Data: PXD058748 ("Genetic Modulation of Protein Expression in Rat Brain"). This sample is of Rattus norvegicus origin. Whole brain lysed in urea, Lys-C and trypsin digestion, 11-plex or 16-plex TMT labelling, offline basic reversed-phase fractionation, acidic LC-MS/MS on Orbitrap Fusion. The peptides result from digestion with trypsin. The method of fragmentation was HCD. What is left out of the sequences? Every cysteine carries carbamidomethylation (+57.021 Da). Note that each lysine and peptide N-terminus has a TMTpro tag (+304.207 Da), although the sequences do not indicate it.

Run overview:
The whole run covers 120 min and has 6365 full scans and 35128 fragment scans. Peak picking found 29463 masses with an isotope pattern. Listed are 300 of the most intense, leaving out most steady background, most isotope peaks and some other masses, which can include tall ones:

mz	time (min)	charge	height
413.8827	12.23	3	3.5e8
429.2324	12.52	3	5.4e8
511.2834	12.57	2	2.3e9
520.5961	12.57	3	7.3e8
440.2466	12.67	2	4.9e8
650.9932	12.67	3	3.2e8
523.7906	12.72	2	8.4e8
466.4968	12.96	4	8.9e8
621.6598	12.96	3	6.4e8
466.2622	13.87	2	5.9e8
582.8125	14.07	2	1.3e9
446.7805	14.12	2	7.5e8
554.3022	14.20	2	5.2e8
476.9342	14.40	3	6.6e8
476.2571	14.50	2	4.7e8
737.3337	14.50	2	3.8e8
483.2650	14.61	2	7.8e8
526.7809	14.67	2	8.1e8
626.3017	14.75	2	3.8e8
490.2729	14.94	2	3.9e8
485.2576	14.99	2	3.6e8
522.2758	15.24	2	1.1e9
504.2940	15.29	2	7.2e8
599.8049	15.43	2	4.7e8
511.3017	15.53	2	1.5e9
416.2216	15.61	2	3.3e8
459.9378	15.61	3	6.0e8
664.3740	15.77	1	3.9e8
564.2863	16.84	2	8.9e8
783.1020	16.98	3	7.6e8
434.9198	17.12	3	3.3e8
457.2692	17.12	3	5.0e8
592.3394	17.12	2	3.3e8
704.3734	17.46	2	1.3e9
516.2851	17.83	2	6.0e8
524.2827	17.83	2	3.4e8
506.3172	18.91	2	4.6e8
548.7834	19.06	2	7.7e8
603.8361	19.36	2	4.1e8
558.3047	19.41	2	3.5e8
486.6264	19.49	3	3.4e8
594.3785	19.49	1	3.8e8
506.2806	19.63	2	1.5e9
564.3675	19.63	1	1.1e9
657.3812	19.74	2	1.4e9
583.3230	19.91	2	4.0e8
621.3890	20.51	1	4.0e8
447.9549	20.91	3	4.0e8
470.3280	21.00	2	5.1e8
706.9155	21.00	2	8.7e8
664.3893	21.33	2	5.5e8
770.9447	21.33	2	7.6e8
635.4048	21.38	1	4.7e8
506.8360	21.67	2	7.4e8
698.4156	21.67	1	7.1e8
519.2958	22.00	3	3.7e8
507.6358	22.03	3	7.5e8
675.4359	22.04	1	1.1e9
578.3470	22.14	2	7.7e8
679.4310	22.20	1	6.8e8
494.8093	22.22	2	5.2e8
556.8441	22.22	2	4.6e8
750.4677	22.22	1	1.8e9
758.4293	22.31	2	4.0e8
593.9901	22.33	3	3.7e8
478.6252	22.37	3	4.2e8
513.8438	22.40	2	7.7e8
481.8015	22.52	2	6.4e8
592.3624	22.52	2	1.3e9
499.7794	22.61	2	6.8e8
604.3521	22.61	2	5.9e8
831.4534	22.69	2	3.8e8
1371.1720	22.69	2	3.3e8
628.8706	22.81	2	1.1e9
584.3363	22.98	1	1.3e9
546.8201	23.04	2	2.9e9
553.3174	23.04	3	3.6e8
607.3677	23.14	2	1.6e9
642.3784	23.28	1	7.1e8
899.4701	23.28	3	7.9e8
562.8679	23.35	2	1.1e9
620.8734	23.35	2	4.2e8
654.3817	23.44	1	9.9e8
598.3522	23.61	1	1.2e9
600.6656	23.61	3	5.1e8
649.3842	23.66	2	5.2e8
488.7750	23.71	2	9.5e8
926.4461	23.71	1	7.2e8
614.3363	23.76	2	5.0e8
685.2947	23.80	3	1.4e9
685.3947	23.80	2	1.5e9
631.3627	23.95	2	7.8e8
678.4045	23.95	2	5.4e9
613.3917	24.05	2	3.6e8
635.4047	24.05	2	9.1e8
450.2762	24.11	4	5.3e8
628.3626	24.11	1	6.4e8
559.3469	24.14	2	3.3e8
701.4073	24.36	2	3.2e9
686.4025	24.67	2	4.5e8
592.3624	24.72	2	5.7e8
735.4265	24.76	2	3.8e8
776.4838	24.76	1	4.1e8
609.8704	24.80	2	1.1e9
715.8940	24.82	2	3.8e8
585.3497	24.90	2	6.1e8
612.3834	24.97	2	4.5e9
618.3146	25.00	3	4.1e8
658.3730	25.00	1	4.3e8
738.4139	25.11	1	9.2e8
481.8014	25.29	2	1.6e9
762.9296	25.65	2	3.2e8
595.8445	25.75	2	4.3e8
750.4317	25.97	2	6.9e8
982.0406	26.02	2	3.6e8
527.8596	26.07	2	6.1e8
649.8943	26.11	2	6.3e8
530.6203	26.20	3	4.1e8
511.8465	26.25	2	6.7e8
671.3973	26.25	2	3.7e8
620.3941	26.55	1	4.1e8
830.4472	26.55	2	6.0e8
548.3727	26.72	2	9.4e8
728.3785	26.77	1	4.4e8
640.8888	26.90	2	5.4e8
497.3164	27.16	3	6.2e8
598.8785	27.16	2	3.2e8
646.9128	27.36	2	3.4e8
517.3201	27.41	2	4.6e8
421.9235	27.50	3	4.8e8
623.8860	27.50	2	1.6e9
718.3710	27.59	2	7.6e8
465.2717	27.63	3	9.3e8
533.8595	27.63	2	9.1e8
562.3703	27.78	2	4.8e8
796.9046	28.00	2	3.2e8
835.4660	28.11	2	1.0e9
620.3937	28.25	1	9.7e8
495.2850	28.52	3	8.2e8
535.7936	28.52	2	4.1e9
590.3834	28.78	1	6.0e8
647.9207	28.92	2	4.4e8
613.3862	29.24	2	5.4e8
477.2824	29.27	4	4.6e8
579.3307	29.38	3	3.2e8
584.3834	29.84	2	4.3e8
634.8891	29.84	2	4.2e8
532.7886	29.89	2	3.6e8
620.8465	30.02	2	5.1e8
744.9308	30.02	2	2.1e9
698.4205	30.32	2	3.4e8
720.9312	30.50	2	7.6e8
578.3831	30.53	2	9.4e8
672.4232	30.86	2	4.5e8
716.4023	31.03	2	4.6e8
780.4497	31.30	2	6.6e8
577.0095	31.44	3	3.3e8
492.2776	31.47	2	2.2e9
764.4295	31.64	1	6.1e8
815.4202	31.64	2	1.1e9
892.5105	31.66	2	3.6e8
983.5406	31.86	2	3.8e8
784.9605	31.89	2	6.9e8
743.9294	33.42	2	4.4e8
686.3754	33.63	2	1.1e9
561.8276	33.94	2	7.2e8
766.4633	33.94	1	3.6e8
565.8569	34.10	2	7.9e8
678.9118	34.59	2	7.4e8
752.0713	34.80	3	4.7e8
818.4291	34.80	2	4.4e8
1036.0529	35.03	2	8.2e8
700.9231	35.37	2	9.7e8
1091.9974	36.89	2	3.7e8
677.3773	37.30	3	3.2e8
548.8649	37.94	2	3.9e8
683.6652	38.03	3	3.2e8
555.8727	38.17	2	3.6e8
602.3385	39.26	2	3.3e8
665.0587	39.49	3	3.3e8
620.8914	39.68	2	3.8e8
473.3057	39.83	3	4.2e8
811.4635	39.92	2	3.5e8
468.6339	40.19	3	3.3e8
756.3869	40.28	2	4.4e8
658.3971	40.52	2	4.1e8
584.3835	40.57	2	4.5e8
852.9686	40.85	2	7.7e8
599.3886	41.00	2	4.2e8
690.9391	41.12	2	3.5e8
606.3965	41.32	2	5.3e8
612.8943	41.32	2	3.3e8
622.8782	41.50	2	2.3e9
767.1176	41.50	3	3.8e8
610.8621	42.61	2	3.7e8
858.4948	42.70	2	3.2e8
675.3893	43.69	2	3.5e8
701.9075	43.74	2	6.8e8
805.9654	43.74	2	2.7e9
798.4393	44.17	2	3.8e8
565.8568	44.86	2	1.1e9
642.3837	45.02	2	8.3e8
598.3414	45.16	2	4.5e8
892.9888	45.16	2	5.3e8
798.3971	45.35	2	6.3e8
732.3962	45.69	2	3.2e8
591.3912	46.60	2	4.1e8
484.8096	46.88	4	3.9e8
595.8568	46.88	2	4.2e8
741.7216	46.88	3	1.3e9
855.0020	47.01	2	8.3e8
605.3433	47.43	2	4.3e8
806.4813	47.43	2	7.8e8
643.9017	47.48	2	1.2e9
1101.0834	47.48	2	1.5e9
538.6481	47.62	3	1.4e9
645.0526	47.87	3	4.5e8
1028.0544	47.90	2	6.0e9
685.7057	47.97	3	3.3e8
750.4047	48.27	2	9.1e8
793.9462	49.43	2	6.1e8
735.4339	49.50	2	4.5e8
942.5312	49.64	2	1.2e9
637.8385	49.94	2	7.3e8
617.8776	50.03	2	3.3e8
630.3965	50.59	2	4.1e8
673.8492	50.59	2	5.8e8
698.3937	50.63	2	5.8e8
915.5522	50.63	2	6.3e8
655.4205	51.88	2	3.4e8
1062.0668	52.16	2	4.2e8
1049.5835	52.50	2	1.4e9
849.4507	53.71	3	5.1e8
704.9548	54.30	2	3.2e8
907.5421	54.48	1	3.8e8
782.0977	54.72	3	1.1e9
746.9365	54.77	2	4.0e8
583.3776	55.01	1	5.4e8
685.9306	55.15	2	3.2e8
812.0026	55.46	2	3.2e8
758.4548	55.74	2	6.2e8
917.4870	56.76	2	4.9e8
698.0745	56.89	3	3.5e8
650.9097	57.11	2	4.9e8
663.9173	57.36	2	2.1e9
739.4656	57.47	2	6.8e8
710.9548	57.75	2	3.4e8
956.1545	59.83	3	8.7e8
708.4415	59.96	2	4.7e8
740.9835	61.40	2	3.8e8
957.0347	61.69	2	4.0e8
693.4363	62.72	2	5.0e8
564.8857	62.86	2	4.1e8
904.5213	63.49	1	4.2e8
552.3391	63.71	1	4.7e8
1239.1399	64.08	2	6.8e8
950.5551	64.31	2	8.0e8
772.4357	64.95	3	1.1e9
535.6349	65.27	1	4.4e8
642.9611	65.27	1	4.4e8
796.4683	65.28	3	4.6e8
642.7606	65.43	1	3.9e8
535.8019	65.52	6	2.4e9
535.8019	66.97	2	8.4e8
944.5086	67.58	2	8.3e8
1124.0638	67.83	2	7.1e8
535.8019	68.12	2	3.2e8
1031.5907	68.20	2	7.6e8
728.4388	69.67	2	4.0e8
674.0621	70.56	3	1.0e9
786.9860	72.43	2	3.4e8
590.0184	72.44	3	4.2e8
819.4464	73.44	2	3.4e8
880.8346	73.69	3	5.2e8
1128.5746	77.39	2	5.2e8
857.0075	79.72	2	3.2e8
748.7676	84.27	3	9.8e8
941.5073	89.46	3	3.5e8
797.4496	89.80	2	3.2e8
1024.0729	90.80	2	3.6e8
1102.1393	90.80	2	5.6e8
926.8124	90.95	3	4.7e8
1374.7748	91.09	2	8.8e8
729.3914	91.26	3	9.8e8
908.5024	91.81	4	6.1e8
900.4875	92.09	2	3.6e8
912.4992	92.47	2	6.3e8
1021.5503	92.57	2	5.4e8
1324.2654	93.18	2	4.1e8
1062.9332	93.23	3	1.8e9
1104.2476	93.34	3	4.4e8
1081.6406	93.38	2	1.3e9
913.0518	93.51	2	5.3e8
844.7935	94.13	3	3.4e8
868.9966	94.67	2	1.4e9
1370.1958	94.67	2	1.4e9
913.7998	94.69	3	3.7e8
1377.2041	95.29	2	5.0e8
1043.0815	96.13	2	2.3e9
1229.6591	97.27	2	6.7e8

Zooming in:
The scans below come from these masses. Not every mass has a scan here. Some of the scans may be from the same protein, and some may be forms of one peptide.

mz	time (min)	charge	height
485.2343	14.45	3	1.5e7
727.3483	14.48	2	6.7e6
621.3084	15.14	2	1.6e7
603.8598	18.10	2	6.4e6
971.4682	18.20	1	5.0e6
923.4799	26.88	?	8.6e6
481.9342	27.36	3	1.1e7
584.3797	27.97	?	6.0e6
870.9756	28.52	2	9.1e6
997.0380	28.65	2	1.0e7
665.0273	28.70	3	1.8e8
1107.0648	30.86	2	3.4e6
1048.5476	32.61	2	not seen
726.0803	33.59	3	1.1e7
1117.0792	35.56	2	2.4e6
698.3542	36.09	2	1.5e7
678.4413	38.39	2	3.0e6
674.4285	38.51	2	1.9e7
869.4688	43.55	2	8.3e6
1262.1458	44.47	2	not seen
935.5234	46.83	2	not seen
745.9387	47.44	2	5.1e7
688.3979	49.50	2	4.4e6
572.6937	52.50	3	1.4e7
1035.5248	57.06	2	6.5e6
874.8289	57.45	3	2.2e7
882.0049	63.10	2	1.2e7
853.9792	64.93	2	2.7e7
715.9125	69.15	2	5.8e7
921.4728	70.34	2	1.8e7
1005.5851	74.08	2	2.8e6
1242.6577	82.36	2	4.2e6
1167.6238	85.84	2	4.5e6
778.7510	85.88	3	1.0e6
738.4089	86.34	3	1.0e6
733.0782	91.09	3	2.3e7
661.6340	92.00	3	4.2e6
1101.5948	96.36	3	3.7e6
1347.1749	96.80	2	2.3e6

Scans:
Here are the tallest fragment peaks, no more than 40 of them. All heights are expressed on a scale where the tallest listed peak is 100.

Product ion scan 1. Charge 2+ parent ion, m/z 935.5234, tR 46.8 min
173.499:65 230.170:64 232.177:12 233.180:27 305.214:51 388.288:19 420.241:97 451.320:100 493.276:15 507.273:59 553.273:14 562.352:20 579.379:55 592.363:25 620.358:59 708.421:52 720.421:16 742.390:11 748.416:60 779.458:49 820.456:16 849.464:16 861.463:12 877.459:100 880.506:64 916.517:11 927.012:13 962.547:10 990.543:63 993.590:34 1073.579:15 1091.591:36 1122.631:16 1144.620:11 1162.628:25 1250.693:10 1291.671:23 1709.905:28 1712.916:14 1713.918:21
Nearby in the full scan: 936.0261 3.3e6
Peaks accounted for: y1 451.320 | y2 579.379 | y3 708.421 | y4 779.458 | y5 880.506 | y6 993.590 | y7 1122.631 | y8 1250.693 | b1 420.241 | b2 507.273 | b3 620.358 | b4 748.416 | b5 877.459 | b6 990.543 | b7 1091.591 | b8 1162.628 | b9 1291.671 | y2-NH3 562.352 | b7-H2O 1073.579 | b8-H2O 1144.620 | a3 592.363 | a4 720.421 | a5 849.464 | a6 962.547 | precursor-NH3^2 927.012 | intact tag 305.214
ID: DSLQELTAEQK [confident, 99%]
From: Nuclear pore complex protein Nup88 (Nup88, O08658)

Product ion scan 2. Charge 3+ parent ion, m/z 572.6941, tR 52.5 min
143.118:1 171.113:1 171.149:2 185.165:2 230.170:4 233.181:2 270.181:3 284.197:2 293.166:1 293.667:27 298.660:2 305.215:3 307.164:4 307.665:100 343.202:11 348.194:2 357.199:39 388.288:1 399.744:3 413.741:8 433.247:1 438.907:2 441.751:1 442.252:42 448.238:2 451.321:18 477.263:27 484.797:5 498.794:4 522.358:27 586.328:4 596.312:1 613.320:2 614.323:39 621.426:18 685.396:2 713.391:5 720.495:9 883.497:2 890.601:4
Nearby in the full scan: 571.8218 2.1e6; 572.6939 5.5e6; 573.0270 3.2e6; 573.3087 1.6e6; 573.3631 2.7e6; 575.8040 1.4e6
Peaks accounted for: y1 451.321 | y2 522.358 | y3 621.426 | y4 720.495 | y6 890.601 | b2 477.263 | b3 614.323 | b3^2 307.665 | b4 713.391 | b4^2 357.199 | b5^2 413.741 | b6 883.497 | b6^2 442.252 | b7^2 498.794 | b3-H2O 596.312 | b3-H2O^2 298.660 | b4-H2O^2 348.194 | b6-H2O^2 433.247 | a3 586.328 | a4 685.396 | internal IG-CO 143.118 | internal IG 171.113 | internal VIG 270.181 | internal IGI 284.197 | intact tag 305.215
ID: GDHVIGIVVAK [confident, 99%]
From: Ribosomal RNA-processing protein 40 (Exosc3, D3ZT51)

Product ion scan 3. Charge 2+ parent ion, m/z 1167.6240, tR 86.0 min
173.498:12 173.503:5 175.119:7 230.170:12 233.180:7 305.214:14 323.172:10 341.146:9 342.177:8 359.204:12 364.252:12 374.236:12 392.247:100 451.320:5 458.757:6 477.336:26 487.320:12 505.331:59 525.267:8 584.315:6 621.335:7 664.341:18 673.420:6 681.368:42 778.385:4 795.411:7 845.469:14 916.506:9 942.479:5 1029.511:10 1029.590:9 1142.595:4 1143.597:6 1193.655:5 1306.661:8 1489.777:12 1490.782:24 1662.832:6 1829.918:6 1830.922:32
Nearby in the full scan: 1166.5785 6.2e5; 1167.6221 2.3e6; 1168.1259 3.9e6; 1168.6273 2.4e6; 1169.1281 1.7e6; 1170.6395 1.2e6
Peaks accounted for: y1 175.119 | y3 359.204 | y5 584.315 | y6 681.368 | y7 795.411 | y8 942.479 | y9 1029.511 | y10 1142.595 | y13 1489.777 | y17 1829.918 | b1 392.247 | b2 505.331 | b4 673.420 | b6 845.469 | b7 916.506 | b8 1029.590 | y3-NH3 342.177 | y6-NH3 664.341 | y7-NH3 778.385 | b2-H2O 487.320 | a1 364.252 | a2 477.336 | internal PPQ 323.172 | internal PAGD 341.146 | internal PAGDAL 525.267 | intact tag 305.214
ID: SLPAGDALYLSFNPPQPSR [confident, 99%]
From: Rho guanine nucleotide exchange factor 2 (Arhgef2, Q5FVC2)

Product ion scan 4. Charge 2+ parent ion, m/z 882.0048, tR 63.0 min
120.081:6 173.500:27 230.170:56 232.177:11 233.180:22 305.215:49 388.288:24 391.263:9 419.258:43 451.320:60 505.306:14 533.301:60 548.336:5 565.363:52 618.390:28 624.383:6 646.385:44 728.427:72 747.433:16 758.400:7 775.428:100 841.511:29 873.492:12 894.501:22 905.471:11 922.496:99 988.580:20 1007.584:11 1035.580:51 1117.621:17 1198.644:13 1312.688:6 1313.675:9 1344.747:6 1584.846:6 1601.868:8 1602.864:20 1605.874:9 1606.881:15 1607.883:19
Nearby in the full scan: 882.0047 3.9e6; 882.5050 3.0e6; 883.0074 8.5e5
Peaks accounted for: y1 451.320 | y2 565.363 | y3 728.427 | y4 841.511 | y5 988.580 | y6 1117.621 | y8 1344.747 | b1 419.258 | b2 533.301 | b3 646.385 | b4 775.428 | b5 922.496 | b6 1035.580 | b7 1198.644 | b8 1312.688 | y2-NH3 548.336 | b4-NH3 758.400 | b5-NH3 905.471 | a1 391.263 | a2 505.306 | a3 618.390 | a4 747.433 | a5 894.501 | a6 1007.584 | precursor-NH3^2 873.492 | imm F 120.081 | intact tag 305.215
ID: NNLEFIYNK [confident, 99%]
From: Tumor suppressor candidate 3 (Tusc3, A0A0G2KAE2)

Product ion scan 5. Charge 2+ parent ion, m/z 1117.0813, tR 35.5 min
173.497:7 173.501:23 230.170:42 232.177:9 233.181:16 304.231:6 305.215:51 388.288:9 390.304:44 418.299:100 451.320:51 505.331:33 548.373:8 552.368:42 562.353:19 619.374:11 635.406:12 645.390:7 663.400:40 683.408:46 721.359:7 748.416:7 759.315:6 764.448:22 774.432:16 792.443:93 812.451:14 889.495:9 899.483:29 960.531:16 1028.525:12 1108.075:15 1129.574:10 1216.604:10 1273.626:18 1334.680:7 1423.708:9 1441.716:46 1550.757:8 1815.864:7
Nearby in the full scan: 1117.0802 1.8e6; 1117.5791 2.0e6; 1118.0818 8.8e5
Peaks accounted for: y1 451.320 | y2 552.368 | y3 683.408 | y4 812.451 | y5 899.483 | y6 1028.525 | y7 1129.574 | y8 1216.604 | y9 1273.626 | y11 1441.716 | y11^2 721.359 | y15 1815.864 | b1 418.299 | b2 505.331 | b3 562.353 | b4 663.400 | b5 792.443 | b6 889.495 | b7 960.531 | b11 1334.680 | b13 1550.757 | y11-H2O 1423.708 | b4-H2O 645.390 | b5-H2O 774.432 | a1 390.304 | a4 635.406 | a5 764.448 | precursor-H2O^2 1108.075 | intact tag 305.215
ID: ISGTEPAGSTESEMTK [confident, 99%]
From: Anillin, actin binding protein (Anln, A0A8I6AE50)

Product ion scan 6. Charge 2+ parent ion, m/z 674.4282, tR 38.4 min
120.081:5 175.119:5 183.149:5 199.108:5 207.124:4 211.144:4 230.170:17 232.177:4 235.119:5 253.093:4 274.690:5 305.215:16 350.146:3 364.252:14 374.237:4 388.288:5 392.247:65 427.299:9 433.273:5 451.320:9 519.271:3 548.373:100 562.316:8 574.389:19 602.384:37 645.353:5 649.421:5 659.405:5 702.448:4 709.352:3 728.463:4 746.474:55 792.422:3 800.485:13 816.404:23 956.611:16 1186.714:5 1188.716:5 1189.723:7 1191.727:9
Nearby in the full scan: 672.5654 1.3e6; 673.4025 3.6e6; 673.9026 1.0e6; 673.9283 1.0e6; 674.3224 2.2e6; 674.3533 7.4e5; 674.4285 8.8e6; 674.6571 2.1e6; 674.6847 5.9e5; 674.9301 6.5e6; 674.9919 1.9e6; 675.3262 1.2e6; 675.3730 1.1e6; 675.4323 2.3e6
Peaks accounted for: y1 451.320 | y2 548.373 | y3 649.421 | y4 746.474 | y6 956.611 | b1 392.247 | b3 602.384 | b5 800.485 | y4-H2O 728.463 | a1 364.252 | a3 574.389 | internal PL-CO 183.149 | internal PT 199.108 | internal PL 211.144 | intact tag 305.215
ID: SPLPTPK [leaning, 75%]

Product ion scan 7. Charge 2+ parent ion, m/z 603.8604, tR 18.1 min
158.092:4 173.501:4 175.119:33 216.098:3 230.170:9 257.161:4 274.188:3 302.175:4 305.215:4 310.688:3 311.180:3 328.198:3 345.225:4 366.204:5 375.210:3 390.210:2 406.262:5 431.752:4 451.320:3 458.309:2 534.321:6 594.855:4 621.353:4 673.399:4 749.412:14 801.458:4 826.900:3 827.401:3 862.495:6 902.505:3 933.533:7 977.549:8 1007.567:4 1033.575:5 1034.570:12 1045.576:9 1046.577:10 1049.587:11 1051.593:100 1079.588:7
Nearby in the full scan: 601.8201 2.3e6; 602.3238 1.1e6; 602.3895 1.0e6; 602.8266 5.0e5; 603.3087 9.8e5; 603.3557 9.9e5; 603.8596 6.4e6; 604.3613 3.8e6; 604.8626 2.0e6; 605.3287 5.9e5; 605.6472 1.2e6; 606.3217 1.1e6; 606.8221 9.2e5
Peaks accounted for: y1 175.119 | y2 274.188 | y3 345.225 | y4 458.309 | y6 673.399 | y7 801.458 | b1 406.262 | b2 534.321 | b3 621.353 | b4 749.412 | b5 862.495 | b6 933.533 | y1-NH3 158.092 | y2-NH3 257.161 | y3-NH3 328.198 | precursor-H2O^2 594.855 | intact tag 305.215
ID: TQSQLAVR [confident, 99%]
From: Serine protease HTRA2, mitochondrial (Htra2, F7FLZ6)

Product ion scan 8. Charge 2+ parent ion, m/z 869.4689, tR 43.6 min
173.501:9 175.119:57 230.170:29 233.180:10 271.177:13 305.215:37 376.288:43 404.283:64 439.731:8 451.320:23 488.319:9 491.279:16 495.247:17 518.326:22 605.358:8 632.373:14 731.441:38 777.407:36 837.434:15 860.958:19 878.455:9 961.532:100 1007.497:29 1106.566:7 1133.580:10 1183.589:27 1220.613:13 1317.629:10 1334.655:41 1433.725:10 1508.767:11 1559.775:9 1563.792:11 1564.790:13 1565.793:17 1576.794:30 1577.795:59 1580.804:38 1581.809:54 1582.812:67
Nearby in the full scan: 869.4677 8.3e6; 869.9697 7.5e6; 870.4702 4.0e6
Peaks accounted for: y1 175.119 | y4 488.319 | y6 632.373 | y7 731.441 | y9 961.532 | y11 1133.580 | y12 1220.613 | y13 1334.655 | b1 404.283 | b2 518.326 | b3 605.358 | b5 777.407 | b6 878.455 | b7 1007.497 | b8 1106.566 | y2-NH3 271.177 | y13-NH3 1317.629 | a1 376.288 | precursor-NH3^2 860.958 | intact tag 305.215
ID: VNSGDTEVGSSLLR [confident, 99%]
From: E3 ubiquitin-protein ligase MYCBP2 (Mycbp2, A0A8I6A4L1)

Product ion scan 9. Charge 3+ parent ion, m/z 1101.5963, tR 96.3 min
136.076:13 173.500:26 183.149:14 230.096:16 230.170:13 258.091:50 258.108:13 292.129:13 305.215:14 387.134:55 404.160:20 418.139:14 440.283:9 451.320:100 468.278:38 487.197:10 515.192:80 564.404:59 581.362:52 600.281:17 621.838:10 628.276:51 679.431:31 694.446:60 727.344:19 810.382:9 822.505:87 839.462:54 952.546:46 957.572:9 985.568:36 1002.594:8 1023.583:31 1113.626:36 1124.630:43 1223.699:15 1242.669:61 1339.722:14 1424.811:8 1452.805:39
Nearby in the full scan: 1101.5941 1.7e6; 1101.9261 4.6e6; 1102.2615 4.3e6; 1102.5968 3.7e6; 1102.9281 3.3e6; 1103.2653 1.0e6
Peaks accounted for: y1 451.320 | y2 564.404 | y3 679.431 | y4 839.462 | y5 952.546 | y6 1023.583 | y7 1124.630 | y8 1223.699 | b1 468.278 | b2 581.362 | b3 694.446 | b4 822.505 | b5 985.568 | b6 1113.626 | b7 1242.669 | b8 1339.722 | b9 1452.805 | a1 440.283 | a5 957.572 | a9 1424.811 | internal PC-CO 230.096 | internal PC 258.091 | internal QE 258.108 | internal QY 292.129 | internal PCE 387.134 | internal CEQ 418.139 | internal PCEQ 515.192 | internal PCEQL 628.276 | internal PCEQLV 727.344 | imm Y 136.076 | intact tag 305.215
ID: YLLQYQEPIPCEQLVTALCDIK [confident, 99%]
From: Proteasome subunit alpha type-4 (Psma4, P21670)

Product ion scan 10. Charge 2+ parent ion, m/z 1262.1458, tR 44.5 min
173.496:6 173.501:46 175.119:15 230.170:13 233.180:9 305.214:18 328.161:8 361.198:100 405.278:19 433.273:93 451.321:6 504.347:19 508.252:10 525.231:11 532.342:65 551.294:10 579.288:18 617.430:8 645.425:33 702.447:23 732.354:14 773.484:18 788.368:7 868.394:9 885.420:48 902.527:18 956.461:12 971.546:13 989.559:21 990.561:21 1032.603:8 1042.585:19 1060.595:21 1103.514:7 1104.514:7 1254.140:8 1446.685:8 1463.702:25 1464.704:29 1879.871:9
Peaks accounted for: y1 175.119 | y2 361.198 | y6 788.368 | y7 885.420 | y8 956.461 | y13 1463.702 | y13^2 732.354 | b1 433.273 | b2 532.342 | b3 645.425 | b4 702.447 | b5 773.484 | b6 902.527 | b7 989.559 | b8 1060.595 | y7-NH3 868.394 | y13-NH3 1446.685 | b7-H2O 971.546 | b8-H2O 1042.585 | a1 405.278 | a2 504.347 | a3 617.430 | a8 1032.603 | internal QQA 328.161 | internal PPGQQ 508.252 | internal PPNTD 525.231 | internal PPGQQA 579.288 | intact tag 305.214 | b7 isotope 990.561 | y13 isotope 1464.704
ID: QVLGAESAPPGQQAPPNTDWR [confident, 99%]
From: Protocadherin gamma-C3 (Pcdhgc3, I6LBX8)

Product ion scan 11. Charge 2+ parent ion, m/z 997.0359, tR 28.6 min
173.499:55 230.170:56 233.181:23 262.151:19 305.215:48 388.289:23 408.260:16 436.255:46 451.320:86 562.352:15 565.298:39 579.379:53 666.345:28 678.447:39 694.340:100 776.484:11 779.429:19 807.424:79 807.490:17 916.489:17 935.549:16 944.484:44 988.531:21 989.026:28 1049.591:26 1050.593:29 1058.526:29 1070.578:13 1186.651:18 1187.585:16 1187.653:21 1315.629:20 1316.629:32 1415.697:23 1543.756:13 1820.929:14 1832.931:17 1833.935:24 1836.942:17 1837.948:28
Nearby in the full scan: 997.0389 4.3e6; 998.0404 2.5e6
Peaks accounted for: y1 451.320 | y2 579.379 | y3 678.447 | y4 807.490 | y5 935.549 | y6 1049.591 | y7 1186.651 | b1 436.255 | b2 565.298 | b3 694.340 | b4 807.424 | b5 944.484 | b6 1058.526 | b8 1315.629 | y2-NH3 562.352 | a1 408.260 | a3 666.345 | a4 779.429 | a5 916.489 | precursor-NH3^2 988.531 | intact tag 305.215 | precursor-NH3^2 isotope 989.026 | y6 isotope 1050.593 | y7 isotope 1187.653 | b8 isotope 1316.629
ID: MEELHNQEVQK [confident, 99%]
From: Non-POU domain-containing octamer-binding protein (Nono, Q5FVM4)

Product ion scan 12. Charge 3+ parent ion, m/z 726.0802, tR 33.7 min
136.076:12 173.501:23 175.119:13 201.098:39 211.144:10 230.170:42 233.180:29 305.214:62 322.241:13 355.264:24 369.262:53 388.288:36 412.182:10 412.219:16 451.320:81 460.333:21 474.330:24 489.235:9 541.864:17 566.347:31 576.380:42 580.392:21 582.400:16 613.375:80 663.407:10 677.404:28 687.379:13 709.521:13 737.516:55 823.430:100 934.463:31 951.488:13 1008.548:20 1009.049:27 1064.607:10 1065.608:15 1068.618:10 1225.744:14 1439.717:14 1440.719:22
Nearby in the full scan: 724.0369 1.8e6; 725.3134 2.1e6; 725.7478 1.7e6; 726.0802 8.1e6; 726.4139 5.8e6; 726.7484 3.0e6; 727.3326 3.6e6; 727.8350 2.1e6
Peaks accounted for: y1 451.320 | y2 566.347 | y4 823.430 | y4^2 412.219 | y5 951.488 | y9 1439.717 | b1 737.516 | b1^2 369.262 | b3^2 474.330 | b5 1225.744 | b5^2 613.375 | b6^2 677.404 | y5-NH3 934.463 | a1 709.521 | internal PL 211.144 | internal PLYD 489.235 | imm Y 136.076 | intact tag 305.214 | y9 isotope 1440.719
ID: KPLYDQPCDK [confident, 99%]
From: MAGUK p55 subfamily member 3 (Mpp3, O88954)

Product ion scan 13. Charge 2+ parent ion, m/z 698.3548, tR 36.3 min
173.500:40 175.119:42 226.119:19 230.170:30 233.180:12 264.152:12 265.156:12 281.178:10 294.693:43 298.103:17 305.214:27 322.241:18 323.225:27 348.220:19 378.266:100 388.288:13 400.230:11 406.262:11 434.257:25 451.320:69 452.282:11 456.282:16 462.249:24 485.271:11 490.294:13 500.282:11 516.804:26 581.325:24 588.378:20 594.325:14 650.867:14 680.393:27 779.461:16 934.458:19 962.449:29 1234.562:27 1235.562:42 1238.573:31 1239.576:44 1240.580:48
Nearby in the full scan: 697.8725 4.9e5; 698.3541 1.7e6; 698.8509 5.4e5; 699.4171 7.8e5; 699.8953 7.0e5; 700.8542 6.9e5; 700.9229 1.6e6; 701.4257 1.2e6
Peaks accounted for: y1 175.119 | y4 462.249 | y8 962.449 | b1 434.257 | b5 934.458 | a1 406.262 | intact tag 305.214
ID: EWGQEMVGR [fairly confident, 90%]
From: Synaptic vesicle 2-related protein (Svop, Q9Z2I7)

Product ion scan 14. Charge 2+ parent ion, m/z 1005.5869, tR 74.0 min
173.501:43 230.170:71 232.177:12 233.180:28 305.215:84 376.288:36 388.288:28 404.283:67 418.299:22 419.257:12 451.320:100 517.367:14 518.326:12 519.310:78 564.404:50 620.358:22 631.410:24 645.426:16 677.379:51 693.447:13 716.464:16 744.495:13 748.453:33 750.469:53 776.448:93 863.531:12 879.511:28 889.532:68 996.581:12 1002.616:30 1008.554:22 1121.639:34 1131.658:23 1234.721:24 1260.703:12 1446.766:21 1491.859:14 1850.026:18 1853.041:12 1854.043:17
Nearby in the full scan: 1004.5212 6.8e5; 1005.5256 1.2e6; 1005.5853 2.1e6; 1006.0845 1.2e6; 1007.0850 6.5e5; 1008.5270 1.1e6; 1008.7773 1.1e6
Peaks accounted for: y1 451.320 | y2 564.404 | y3 693.447 | y4 750.469 | y5 879.511 | y6 1008.554 | y7 1121.639 | y8 1234.721 | y11 1491.859 | b1 404.283 | b2 519.310 | b3 620.358 | b4 677.379 | b5 776.448 | b6 889.532 | b7 1002.616 | b8 1131.658 | b9 1260.703 | b11 1446.766 | a1 376.288 | a5 748.453 | precursor-H2O^2 996.581 | intact tag 305.215
ID: VDTGVILEEGELK [confident, 99%]
From: Cleavage and polyadenylation specificity factor subunit 2 (Cpsf2, A0A0G2KA08)

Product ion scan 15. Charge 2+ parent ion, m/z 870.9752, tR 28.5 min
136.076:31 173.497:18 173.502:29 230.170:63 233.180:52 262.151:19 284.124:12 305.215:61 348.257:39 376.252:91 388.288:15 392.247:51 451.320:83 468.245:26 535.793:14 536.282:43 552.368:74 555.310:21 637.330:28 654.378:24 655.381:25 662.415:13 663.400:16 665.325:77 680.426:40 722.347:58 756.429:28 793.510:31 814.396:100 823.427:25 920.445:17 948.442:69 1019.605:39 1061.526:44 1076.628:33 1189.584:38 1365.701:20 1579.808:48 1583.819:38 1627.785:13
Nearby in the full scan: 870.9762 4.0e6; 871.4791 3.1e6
Peaks accounted for: y1 451.320 | y2 552.368 | y3 680.426 | y4 793.510 | y6 1019.605 | y7 1076.628 | y9 1365.701 | b1 376.252 | b2 536.282 | b3 665.325 | b4 722.347 | b6 948.442 | b7 1061.526 | b8 1189.584 | y3-H2O 662.415 | y3-NH3 663.400 | a1 348.257 | a3 637.330 | a6 920.445 | internal EGP 284.124 | internal PELQ 468.245 | intact tag 305.215
ID: ACEGPELQTK [confident, 99%]
From: Adhesion G protein-coupled receptor B2 (Adgrb2, D3ZN99)

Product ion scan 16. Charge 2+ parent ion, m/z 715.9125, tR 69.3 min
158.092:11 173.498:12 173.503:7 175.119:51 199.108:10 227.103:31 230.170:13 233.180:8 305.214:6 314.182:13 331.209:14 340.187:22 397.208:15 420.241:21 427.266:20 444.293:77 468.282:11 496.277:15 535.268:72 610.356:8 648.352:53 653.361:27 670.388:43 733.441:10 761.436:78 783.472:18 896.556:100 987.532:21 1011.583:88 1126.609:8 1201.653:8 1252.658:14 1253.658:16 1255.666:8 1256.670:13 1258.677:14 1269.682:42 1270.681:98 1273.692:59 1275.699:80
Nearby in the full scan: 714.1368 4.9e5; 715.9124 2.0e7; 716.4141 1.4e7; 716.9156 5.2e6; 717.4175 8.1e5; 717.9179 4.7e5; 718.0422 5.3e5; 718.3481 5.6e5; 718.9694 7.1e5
Peaks accounted for: y1 175.119 | y3 331.209 | y4 444.293 | y6 670.388 | y7 783.472 | y8 896.556 | y9 1011.583 | b1 420.241 | b2 535.268 | b3 648.352 | b4 761.436 | b6 987.532 | y1-NH3 158.092 | y3-NH3 314.182 | y4-NH3 427.266 | y6-NH3 653.361 | a4 733.441 | internal PE-CO 199.108 | internal PE 227.103 | internal LPE 340.187 | internal PELG 397.208 | internal PELGV 496.277 | intact tag 305.214
ID: DDILPELGVR [confident, 99%]
From: Cysteine--tRNA ligase, cytoplasmic (Cars1, A6HYC6)

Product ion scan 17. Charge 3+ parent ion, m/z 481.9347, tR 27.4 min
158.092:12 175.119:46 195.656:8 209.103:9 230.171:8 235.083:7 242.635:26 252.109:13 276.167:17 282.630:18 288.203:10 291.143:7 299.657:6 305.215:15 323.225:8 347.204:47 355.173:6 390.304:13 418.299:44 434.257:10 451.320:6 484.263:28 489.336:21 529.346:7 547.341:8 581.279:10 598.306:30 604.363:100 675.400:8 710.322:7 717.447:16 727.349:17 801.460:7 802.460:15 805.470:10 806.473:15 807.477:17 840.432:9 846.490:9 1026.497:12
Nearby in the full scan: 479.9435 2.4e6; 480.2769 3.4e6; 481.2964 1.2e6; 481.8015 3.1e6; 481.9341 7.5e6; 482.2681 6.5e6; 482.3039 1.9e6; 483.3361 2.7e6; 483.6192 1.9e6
Peaks accounted for: y1 175.119 | y2 276.167 | y3 347.204 | y4 484.263 | y4^2 242.635 | y5 598.306 | y5^2 299.657 | y6 727.349 | y7 840.432 | y9 1026.497 | b1 418.299 | b2 489.336 | b3 604.363 | b4 717.447 | b5 846.490 | y1-NH3 158.092 | y5-NH3 581.279 | y5-NH3^2 291.143 | y6-NH3 710.322 | y6-H2O^2 355.173 | a1 390.304 | internal HA 209.103 | internal NH 252.109 | intact tag 305.215
ID: IADLENHATR [confident, 99%]
From: Spectrin alpha chain, erythrocytic 1 (Spta1, D4A678)

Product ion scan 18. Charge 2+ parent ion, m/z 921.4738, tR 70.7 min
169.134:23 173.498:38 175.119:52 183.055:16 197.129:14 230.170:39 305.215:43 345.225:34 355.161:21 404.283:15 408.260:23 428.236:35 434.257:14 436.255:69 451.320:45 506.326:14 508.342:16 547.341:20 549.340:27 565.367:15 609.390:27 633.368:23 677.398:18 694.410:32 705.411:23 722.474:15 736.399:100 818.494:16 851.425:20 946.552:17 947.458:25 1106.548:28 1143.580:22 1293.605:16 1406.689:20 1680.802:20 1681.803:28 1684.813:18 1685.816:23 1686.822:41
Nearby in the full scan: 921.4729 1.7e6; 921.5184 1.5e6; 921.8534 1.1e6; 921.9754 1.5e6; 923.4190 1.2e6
Peaks accounted for: y1 175.119 | y3 345.225 | y6 736.399 | y7 851.425 | y11 1293.605 | y12 1406.689 | b1 436.255 | b2 549.340 | b3 677.398 | b7 1106.548 | a1 408.260 | intact tag 305.215
ID: MIQNAEDVYEAVR [confident, 99%]
From: Serine protease HTRA2, mitochondrial (Htra2, F7FLZ6)

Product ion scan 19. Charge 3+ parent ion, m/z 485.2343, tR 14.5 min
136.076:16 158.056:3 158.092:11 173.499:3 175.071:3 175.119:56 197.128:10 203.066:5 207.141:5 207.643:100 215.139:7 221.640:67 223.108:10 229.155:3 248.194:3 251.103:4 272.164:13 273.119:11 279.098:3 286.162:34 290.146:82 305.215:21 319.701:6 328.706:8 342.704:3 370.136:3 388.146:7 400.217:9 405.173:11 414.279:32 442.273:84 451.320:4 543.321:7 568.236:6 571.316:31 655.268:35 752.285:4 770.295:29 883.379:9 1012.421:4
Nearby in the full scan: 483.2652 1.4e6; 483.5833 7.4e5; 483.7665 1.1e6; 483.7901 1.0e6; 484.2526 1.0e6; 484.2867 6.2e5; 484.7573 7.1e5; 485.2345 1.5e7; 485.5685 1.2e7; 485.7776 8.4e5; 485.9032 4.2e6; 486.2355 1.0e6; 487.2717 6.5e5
Peaks accounted for: y1 175.119 | y2 290.146 | y3 405.173 | y4 568.236 | y5 655.268 | y6 770.295 | y7 883.379 | y8 1012.421 | b1 442.273 | b1^2 221.640 | b2 571.316 | b2^2 286.162 | b3^2 342.704 | b4^2 400.217 | y1-NH3 158.092 | y2-NH3 273.119 | y3-NH3 388.146 | y6-H2O 752.285 | a1 414.279 | a2 543.321 | internal DS-CO 175.071 | internal DS 203.066 | internal SY-CO 223.108 | internal SY 251.103 | internal YD 279.098 | imm Y 136.076 | intact tag 305.215
ID: HEIDSYDDR [confident, 99%]
From: Spectrin alpha chain, erythrocytic 1 (Spta1, D4A678)

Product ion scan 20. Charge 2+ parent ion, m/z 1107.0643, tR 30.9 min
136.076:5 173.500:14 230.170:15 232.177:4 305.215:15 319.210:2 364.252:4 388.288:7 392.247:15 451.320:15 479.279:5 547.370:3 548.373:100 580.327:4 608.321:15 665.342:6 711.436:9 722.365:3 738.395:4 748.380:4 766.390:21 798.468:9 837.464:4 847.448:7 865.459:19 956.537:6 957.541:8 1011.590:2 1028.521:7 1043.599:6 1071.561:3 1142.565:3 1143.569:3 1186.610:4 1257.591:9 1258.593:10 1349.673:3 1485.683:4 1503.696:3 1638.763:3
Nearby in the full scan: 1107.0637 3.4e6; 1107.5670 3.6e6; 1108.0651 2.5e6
Peaks accounted for: y1 451.320 | y2 548.373 | y3 711.436 | y4 798.468 | y6 956.537 | y7 1071.561 | b1 392.247 | b2 479.279 | b3 608.321 | b4 665.342 | b5 766.390 | b6 865.459 | b7 1028.521 | b8 1142.565 | b9 1257.591 | b5-H2O 748.380 | b6-H2O 847.448 | a1 364.252 | a3 580.327 | a5 738.395 | a6 837.464 | imm Y 136.076 | intact tag 305.215 | b8 isotope 1143.569 | b9 isotope 1258.593
ID: SSEGTVYNDGTSYPK [confident, 99%]
From: Hephaestin (Heph, Q920H8)

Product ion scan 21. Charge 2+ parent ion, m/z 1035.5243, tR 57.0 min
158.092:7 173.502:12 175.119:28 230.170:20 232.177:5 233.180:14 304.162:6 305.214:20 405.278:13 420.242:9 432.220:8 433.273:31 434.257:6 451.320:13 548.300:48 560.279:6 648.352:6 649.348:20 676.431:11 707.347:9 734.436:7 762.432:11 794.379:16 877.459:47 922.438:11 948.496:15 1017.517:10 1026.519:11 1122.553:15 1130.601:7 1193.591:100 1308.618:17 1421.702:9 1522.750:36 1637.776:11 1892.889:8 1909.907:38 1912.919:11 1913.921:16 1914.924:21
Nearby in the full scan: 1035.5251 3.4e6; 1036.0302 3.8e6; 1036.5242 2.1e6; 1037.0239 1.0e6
Peaks accounted for: y1 175.119 | y2 304.162 | y3 432.220 | y4 560.279 | y5 707.347 | y6 794.379 | y7 922.438 | y9 1122.553 | y10 1193.591 | y11 1308.618 | y12 1421.702 | y13 1522.750 | y14 1637.776 | b1 433.273 | b2 548.300 | b3 649.348 | b4 762.432 | b5 877.459 | b6 948.496 | y1-NH3 158.092 | b7-H2O 1017.517 | b8-H2O 1130.601 | a1 405.278 | a4 734.436 | precursor-H2O^2 1026.519 | intact tag 305.214
ID: QDTLDASLQSFQQER [confident, 99%]
From: Spectrin alpha chain, erythrocytic 1 (Spta1, D4A678)

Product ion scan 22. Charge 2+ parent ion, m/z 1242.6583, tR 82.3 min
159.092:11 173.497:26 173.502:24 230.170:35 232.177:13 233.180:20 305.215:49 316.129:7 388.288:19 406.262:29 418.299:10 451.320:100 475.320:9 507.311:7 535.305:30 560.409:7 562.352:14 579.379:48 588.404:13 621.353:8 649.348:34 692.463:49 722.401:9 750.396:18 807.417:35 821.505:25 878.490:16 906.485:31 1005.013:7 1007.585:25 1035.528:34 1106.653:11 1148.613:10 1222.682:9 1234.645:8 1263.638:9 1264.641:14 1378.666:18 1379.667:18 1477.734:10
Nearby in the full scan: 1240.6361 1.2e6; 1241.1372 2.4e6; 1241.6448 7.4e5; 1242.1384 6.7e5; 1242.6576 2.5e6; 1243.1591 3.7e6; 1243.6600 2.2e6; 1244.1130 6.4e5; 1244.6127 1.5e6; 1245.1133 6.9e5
Peaks accounted for: y1 451.320 | y2 579.379 | y3 692.463 | y4 821.505 | y5 1007.585 | y6 1106.653 | b1 406.262 | b2 535.305 | b3 649.348 | b4 750.396 | b5 807.417 | b6 906.485 | b7 1035.528 | b8 1148.613 | b9 1263.638 | b10 1378.666 | b11 1477.734 | y2-NH3 562.352 | a2 507.311 | a3 621.353 | a4 722.401 | a6 878.490 | internal WE 316.129 | imm W 159.092 | intact tag 305.215 | b10 isotope 1379.667
ID: TENTGVELDDVWELQK [confident, 99%]
From: Spectrin alpha chain, erythrocytic 1 (Spta1, D4A678)

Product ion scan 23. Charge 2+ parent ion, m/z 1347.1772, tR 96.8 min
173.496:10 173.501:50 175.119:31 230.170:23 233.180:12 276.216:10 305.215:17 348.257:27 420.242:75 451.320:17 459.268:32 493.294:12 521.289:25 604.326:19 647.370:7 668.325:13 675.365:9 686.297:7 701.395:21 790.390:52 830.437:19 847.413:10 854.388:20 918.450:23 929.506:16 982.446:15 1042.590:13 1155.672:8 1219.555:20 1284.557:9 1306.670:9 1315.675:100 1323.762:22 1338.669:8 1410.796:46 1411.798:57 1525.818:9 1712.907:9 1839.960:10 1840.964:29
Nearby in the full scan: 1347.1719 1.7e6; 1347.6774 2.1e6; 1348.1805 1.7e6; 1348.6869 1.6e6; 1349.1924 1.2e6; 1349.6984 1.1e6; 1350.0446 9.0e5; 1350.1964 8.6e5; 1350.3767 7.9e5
Peaks accounted for: y1 175.119 | y4 459.268 | y6 701.395 | y7 830.437 | y8 929.506 | y9 1042.590 | y10 1155.672 | y12 1323.762 | y13 1410.796 | y14 1525.818 | y17 1839.960 | b1 420.242 | b2 521.289 | b3 668.325 | b5 854.388 | b7 982.446 | b3-CH4SO 604.326 | b4-CH4SO 675.365 | b5-CH4SO 790.390 | b6-CH4SO 847.413 | b7-CH4SO 918.450 | b9-CH4SO 1219.555 | a2 493.294 | precursor-NH3^2 1338.669 | intact tag 305.215 | y13 isotope 1411.798
ID: DTM(ox)ADGAWDSPALLVELENAVR [confident, 99%]
From: Neuronal pentraxin receptor (Nptxr, O35764)

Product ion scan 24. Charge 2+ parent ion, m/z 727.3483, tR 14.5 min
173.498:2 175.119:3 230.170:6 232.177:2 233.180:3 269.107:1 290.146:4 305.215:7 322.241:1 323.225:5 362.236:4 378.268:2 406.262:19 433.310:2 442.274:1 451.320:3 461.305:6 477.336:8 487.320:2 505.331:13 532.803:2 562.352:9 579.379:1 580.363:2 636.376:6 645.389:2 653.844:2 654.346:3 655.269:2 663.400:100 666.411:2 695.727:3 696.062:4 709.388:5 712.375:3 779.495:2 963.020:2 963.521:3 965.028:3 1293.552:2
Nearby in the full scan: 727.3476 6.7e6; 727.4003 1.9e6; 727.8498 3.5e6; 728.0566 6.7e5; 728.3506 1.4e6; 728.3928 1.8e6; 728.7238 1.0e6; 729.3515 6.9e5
The same neutral mass as scan 19, in a different charge state and at about the same time. Recurring here: scan 19's b1, y1, y2 and y5.
Peaks accounted for: y1 175.119 | y2 290.146 | y5 655.269 | b1 442.274 | intact tag 305.215
ID: HEIDSYDDR [fairly confident, 90%]
From: Spectrin alpha chain, erythrocytic 1 (Spta1, D4A678)

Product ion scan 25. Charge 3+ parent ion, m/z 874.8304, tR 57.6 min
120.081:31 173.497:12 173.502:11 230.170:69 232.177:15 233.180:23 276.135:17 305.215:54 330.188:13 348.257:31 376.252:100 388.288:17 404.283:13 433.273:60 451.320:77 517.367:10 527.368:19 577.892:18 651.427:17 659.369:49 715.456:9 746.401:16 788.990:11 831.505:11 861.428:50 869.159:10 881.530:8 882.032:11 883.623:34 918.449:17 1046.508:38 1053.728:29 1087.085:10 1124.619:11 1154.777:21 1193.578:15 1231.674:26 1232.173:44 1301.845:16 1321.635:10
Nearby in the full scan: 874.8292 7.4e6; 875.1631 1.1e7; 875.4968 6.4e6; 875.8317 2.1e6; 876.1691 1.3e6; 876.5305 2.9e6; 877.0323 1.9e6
Peaks accounted for: y1 451.320 | y2 883.623 | y4 1053.728 | y4^2 527.368 | y5 1154.777 | y5^2 577.892 | y6 1301.845 | y6^2 651.427 | y7^2 715.456 | y8^2 788.990 | y10^2 881.530 | b1 376.252 | b2 433.273 | b4 659.369 | b5 746.401 | b6 861.428 | b7 918.449 | b8 1046.508 | b9 1193.578 | b10 1321.635 | y14-NH3^2 1087.085 | a1 348.257 | precursor-NH3^3 869.159 | internal QF 276.135 | imm F 120.081 | intact tag 305.215 | y10^2 isotope 882.032
ID: AGPESDGQFQFTGIKK [confident, 99%]
From: ATP synthase F(0) complex subunit k, mitochondrial (Atp5mk, Q9JJW3)

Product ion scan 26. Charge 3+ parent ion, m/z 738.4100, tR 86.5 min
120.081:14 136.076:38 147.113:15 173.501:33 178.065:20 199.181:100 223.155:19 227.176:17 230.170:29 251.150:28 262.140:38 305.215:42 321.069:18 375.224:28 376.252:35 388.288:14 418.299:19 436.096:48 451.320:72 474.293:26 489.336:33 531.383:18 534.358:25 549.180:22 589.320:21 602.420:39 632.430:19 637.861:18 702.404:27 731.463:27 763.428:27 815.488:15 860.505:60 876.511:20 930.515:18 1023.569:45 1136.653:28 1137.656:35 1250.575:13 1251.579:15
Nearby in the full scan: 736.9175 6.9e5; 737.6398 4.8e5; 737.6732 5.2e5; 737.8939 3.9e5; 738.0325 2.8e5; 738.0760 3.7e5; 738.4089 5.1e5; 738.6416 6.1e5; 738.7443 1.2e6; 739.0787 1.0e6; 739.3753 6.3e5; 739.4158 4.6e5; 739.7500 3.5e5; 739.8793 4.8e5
Peaks accounted for: y1 451.320 | b1 376.252 | b2 489.336 | b3 602.420 | b4 731.463 | b5 860.505 | b6 1023.569 | b7 1136.653 | y2-CH4SO 534.358 | y4-CH4SO 763.428 | y5-CH4SO 876.511 | imm Y 136.076 | intact tag 305.215 | b7 isotope 1137.656
ID: AIIEEYLHLNDM(ox)K [confident, 99%]
From: Eukaryotic translation initiation factor 4 gamma 1 (Eif4g1, D3ZU13)

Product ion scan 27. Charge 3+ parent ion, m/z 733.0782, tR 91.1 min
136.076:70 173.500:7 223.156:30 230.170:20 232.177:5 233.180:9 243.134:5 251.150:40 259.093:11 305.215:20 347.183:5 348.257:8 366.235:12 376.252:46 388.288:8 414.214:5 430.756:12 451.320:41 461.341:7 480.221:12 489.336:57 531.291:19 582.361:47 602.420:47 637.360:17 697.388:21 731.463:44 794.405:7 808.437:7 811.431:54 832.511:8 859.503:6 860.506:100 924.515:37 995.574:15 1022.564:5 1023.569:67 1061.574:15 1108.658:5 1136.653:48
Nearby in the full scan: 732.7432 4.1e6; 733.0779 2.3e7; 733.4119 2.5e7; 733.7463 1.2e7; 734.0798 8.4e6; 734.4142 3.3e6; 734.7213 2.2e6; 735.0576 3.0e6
Compared with scan 26, this peptide measures about 16.00 Da lighter. The peaks in common include scan 26's b1, b2, b3, b4, b5, b6, b7 and y1.
Peaks accounted for: y1 451.320 | y2 582.361 | y3 697.388 | y4 811.431 | y5 924.515 | y6 1061.574 | y6^2 531.291 | b1 376.252 | b2 489.336 | b3 602.420 | b4 731.463 | b5 860.506 | b6 1023.569 | b7 1136.653 | b8^2 637.360 | b11^2 808.437 | y4-NH3 794.405 | a1 348.257 | a2 461.341 | a5 832.511 | a6 995.574 | a7 1108.658 | internal LH-CO 223.156 | internal IE 243.134 | internal LH 251.150 | internal EE 259.093 | internal YLH 414.214 | internal HLND 480.221 | imm Y 136.076 | intact tag 305.215
ID: AIIEEYLHLNDMK [confident, 99%]
From: Eukaryotic translation initiation factor 4 gamma 1 (Eif4g1, D3ZU13)

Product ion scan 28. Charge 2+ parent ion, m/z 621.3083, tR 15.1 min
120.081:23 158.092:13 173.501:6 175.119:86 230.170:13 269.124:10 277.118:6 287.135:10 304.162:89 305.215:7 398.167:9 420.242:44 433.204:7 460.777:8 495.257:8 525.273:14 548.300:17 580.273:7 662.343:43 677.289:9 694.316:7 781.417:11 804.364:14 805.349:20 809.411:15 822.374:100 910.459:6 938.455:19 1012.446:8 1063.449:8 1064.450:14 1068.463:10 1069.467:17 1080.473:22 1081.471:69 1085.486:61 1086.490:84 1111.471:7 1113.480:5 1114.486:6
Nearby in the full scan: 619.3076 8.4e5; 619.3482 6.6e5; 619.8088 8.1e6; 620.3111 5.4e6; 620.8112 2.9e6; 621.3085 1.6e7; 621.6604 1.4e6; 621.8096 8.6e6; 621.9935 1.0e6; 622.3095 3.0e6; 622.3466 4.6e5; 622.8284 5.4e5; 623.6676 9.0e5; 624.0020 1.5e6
Peaks accounted for: y1 175.119 | y2 304.162 | y3 433.204 | y4 580.273 | y5 694.316 | y6 822.374 | b1 420.242 | b2 548.300 | b3 662.343 | b4 809.411 | b5 938.455 | y1-NH3 158.092 | y2-NH3 287.135 | y5-NH3 677.289 | y6-H2O 804.364 | y6-NH3 805.349 | a4 781.417 | a5 910.459 | internal FE 277.118 | imm F 120.081 | intact tag 305.215
ID: DQNFEER [confident, 99%]
From: Jouberin (Ahi1, Q6DTM3)

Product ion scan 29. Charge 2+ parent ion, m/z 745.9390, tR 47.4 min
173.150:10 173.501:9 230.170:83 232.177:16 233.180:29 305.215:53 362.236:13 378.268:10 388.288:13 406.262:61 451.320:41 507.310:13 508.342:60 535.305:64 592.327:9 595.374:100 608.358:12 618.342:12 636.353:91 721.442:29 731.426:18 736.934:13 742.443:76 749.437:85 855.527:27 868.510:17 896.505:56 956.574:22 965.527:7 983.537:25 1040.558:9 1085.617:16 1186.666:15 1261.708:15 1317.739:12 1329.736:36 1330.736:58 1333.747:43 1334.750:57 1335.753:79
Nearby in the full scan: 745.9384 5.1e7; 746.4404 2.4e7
Peaks accounted for: y1 451.320 | y2 508.342 | y3 595.374 | y4 742.443 | y5 855.527 | y6 956.574 | y7 1085.617 | b1 406.262 | b2 535.305 | b3 636.353 | b4 749.437 | b5 896.505 | b6 983.537 | b7 1040.558 | b3-H2O 618.342 | b4-H2O 731.426 | b6-H2O 965.527 | a1 378.268 | a2 507.310 | a3 608.358 | a4 721.442 | a5 868.510 | precursor-H2O^2 736.934 | intact tag 305.215
ID: TETLFSGK [confident, 99%]
From: G protein-regulated inducer of neurite outgrowth 1 (Gprin1, A0A8I6AJM0)

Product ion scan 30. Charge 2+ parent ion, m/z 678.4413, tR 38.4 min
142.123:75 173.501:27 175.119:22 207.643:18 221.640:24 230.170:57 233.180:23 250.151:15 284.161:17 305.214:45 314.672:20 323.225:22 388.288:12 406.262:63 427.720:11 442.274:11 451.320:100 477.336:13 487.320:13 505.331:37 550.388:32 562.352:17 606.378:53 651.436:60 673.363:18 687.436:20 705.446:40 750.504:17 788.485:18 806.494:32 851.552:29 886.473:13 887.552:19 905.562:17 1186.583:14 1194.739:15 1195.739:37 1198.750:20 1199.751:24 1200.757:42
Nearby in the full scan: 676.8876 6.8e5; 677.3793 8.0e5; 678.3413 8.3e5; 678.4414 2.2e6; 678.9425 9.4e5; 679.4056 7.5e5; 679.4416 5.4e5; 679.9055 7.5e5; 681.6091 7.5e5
Peaks accounted for: y1 451.320 | y2 550.388 | y3 651.436 | y4 750.504 | y5 851.552 | b1 406.262 | b2 505.331 | b3 606.378 | b4 705.446 | b5 806.494 | b6 905.562 | b2-H2O 487.320 | b4-H2O 687.436 | b5-H2O 788.485 | b6-H2O 887.552 | a2 477.336 | intact tag 305.214
ID: TVTVTVK [confident, 99%]
From: Endoglin (Eng, A0ABK0LGP3)

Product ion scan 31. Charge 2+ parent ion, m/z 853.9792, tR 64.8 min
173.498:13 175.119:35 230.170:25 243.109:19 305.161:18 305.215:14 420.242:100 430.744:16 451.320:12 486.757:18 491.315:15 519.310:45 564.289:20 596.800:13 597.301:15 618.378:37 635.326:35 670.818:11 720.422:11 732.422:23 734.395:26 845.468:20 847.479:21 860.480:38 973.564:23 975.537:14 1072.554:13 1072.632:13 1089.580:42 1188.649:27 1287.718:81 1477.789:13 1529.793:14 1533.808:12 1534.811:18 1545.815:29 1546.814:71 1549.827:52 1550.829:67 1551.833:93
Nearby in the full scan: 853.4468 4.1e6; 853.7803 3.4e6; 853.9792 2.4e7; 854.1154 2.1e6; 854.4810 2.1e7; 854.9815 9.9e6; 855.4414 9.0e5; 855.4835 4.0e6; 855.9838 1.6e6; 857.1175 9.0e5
Peaks accounted for: y1 175.119 | y5 564.289 | y6 635.326 | y7 734.395 | y8 847.479 | y9 975.537 | y10 1089.580 | y11 1188.649 | y12 1287.718 | b1 420.242 | b2 519.310 | b3 618.378 | b4 732.422 | b5 860.480 | b6 973.564 | b7 1072.632 | y2-NH3 305.161 | y10-NH3 1072.554 | a2 491.315 | precursor-NH3^2 845.468 | internal NQ 243.109 | intact tag 305.215
ID: DVVNQLVAGGQFR [confident, 99%]
From: Synaptophysin (Syp, P07825)

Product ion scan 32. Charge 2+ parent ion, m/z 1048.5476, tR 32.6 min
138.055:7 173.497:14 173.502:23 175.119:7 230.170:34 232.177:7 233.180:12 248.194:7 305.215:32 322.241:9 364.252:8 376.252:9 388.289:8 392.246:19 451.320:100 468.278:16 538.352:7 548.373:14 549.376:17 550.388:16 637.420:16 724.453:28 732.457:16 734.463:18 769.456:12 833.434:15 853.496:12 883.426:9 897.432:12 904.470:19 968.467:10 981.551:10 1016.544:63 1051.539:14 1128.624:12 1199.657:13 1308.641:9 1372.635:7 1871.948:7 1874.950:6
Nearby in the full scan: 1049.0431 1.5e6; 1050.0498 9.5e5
Peaks accounted for: y1 451.320 | y2 550.388 | y3 637.420 | y4 724.453 | y5 853.496 | y6 981.551 | y7 1128.624 | y8 1199.657 | b1 392.246 | b5 897.432 | b6 968.467 | b9 1372.635 | b5-CH4SO 833.434 | b6-CH4SO 904.470 | b7-CH4SO 1051.539 | b9-CH4SO 1308.641 | a1 364.252 | precursor-CH4SO^2 1016.544 | intact tag 305.215
ID: SM(ox)TQEAFQESSVK [confident, 99%]
From: Similar to SUN2 (Predicted), isoform CRA_a (Sun2, A6HST7)

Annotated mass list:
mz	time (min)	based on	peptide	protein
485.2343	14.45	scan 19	HEIDSYDDR	Spta1
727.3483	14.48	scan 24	HEIDSYDDR	Spta1
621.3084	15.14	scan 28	DQNFEER	Ahi1
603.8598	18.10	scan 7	TQSQLAVR	Htra2
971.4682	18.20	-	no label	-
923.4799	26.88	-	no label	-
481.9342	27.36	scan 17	IADLENHATR	Spta1
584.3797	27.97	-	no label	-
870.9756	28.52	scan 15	ACEGPELQTK	Adgrb2
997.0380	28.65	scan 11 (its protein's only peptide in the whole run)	MEELHNQEVQK	Nono (rests on one peptide)
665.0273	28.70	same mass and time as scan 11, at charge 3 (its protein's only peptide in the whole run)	MEELHNQEVQK	Nono (rests on one peptide)
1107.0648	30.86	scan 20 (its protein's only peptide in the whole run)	SSEGTVYNDGTSYPK	Heph (rests on one peptide)
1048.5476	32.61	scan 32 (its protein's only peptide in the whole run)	SM(ox)TQEAFQESSVK	Sun2 (rests on one peptide)
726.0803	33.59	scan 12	KPLYDQPCDK	Mpp3
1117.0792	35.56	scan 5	ISGTEPAGSTESEMTK	Anln
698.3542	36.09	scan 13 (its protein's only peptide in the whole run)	EWGQEMVGR	Svop (rests on one peptide)
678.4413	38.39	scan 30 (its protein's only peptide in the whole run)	TVTVTVK	Eng (rests on one peptide)
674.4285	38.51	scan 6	SPLPTPK (uncertain)	-
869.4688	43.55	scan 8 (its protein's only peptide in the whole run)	VNSGDTEVGSSLLR	Mycbp2 (rests on one peptide)
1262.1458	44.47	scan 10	QVLGAESAPPGQQAPPNTDWR	Pcdhgc3
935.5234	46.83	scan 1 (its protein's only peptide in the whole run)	DSLQELTAEQK	Nup88 (rests on one peptide)
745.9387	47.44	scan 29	TETLFSGK	Gprin1
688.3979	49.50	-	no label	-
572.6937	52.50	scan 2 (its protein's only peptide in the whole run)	GDHVIGIVVAK	Exosc3 (rests on one peptide)
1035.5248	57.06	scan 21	QDTLDASLQSFQQER	Spta1
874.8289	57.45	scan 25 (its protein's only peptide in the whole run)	AGPESDGQFQFTGIKK	Atp5mk (rests on one peptide)
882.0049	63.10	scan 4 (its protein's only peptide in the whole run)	NNLEFIYNK	Tusc3 (rests on one peptide)
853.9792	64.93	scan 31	DVVNQLVAGGQFR	Syp
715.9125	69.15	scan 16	DDILPELGVR	Cars1
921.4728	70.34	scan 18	MIQNAEDVYEAVR	Htra2
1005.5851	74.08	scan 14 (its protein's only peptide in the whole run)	VDTGVILEEGELK	Cpsf2 (rests on one peptide)
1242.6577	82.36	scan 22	TENTGVELDDVWELQK	Spta1
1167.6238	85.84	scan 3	SLPAGDALYLSFNPPQPSR	Arhgef2
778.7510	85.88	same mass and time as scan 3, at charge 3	SLPAGDALYLSFNPPQPSR	Arhgef2
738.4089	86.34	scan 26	AIIEEYLHLNDM(ox)K	Eif4g1
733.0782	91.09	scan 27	AIIEEYLHLNDMK	Eif4g1
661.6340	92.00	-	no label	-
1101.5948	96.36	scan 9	YLLQYQEPIPCEQLVTALCDIK	Psma4
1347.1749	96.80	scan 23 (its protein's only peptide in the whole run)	DTM(ox)ADGAWDSPALLVELENAVR	Nptxr (rests on one peptide)

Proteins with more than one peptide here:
- Scans 7 and 18: 2 peptides of Serine protease HTRA2, mitochondrial (Htra2, F7FLZ6). These scans cover residues 420-440 of its 458 residues.
- Scans 17, 19, 21, 22 and 24: 4 peptides of Spectrin alpha chain, erythrocytic 1 (Spta1, D4A678). These scans cover residues 415-423, 1101-1116, 1448-1457 and 1966-1980 of its 2415 residues.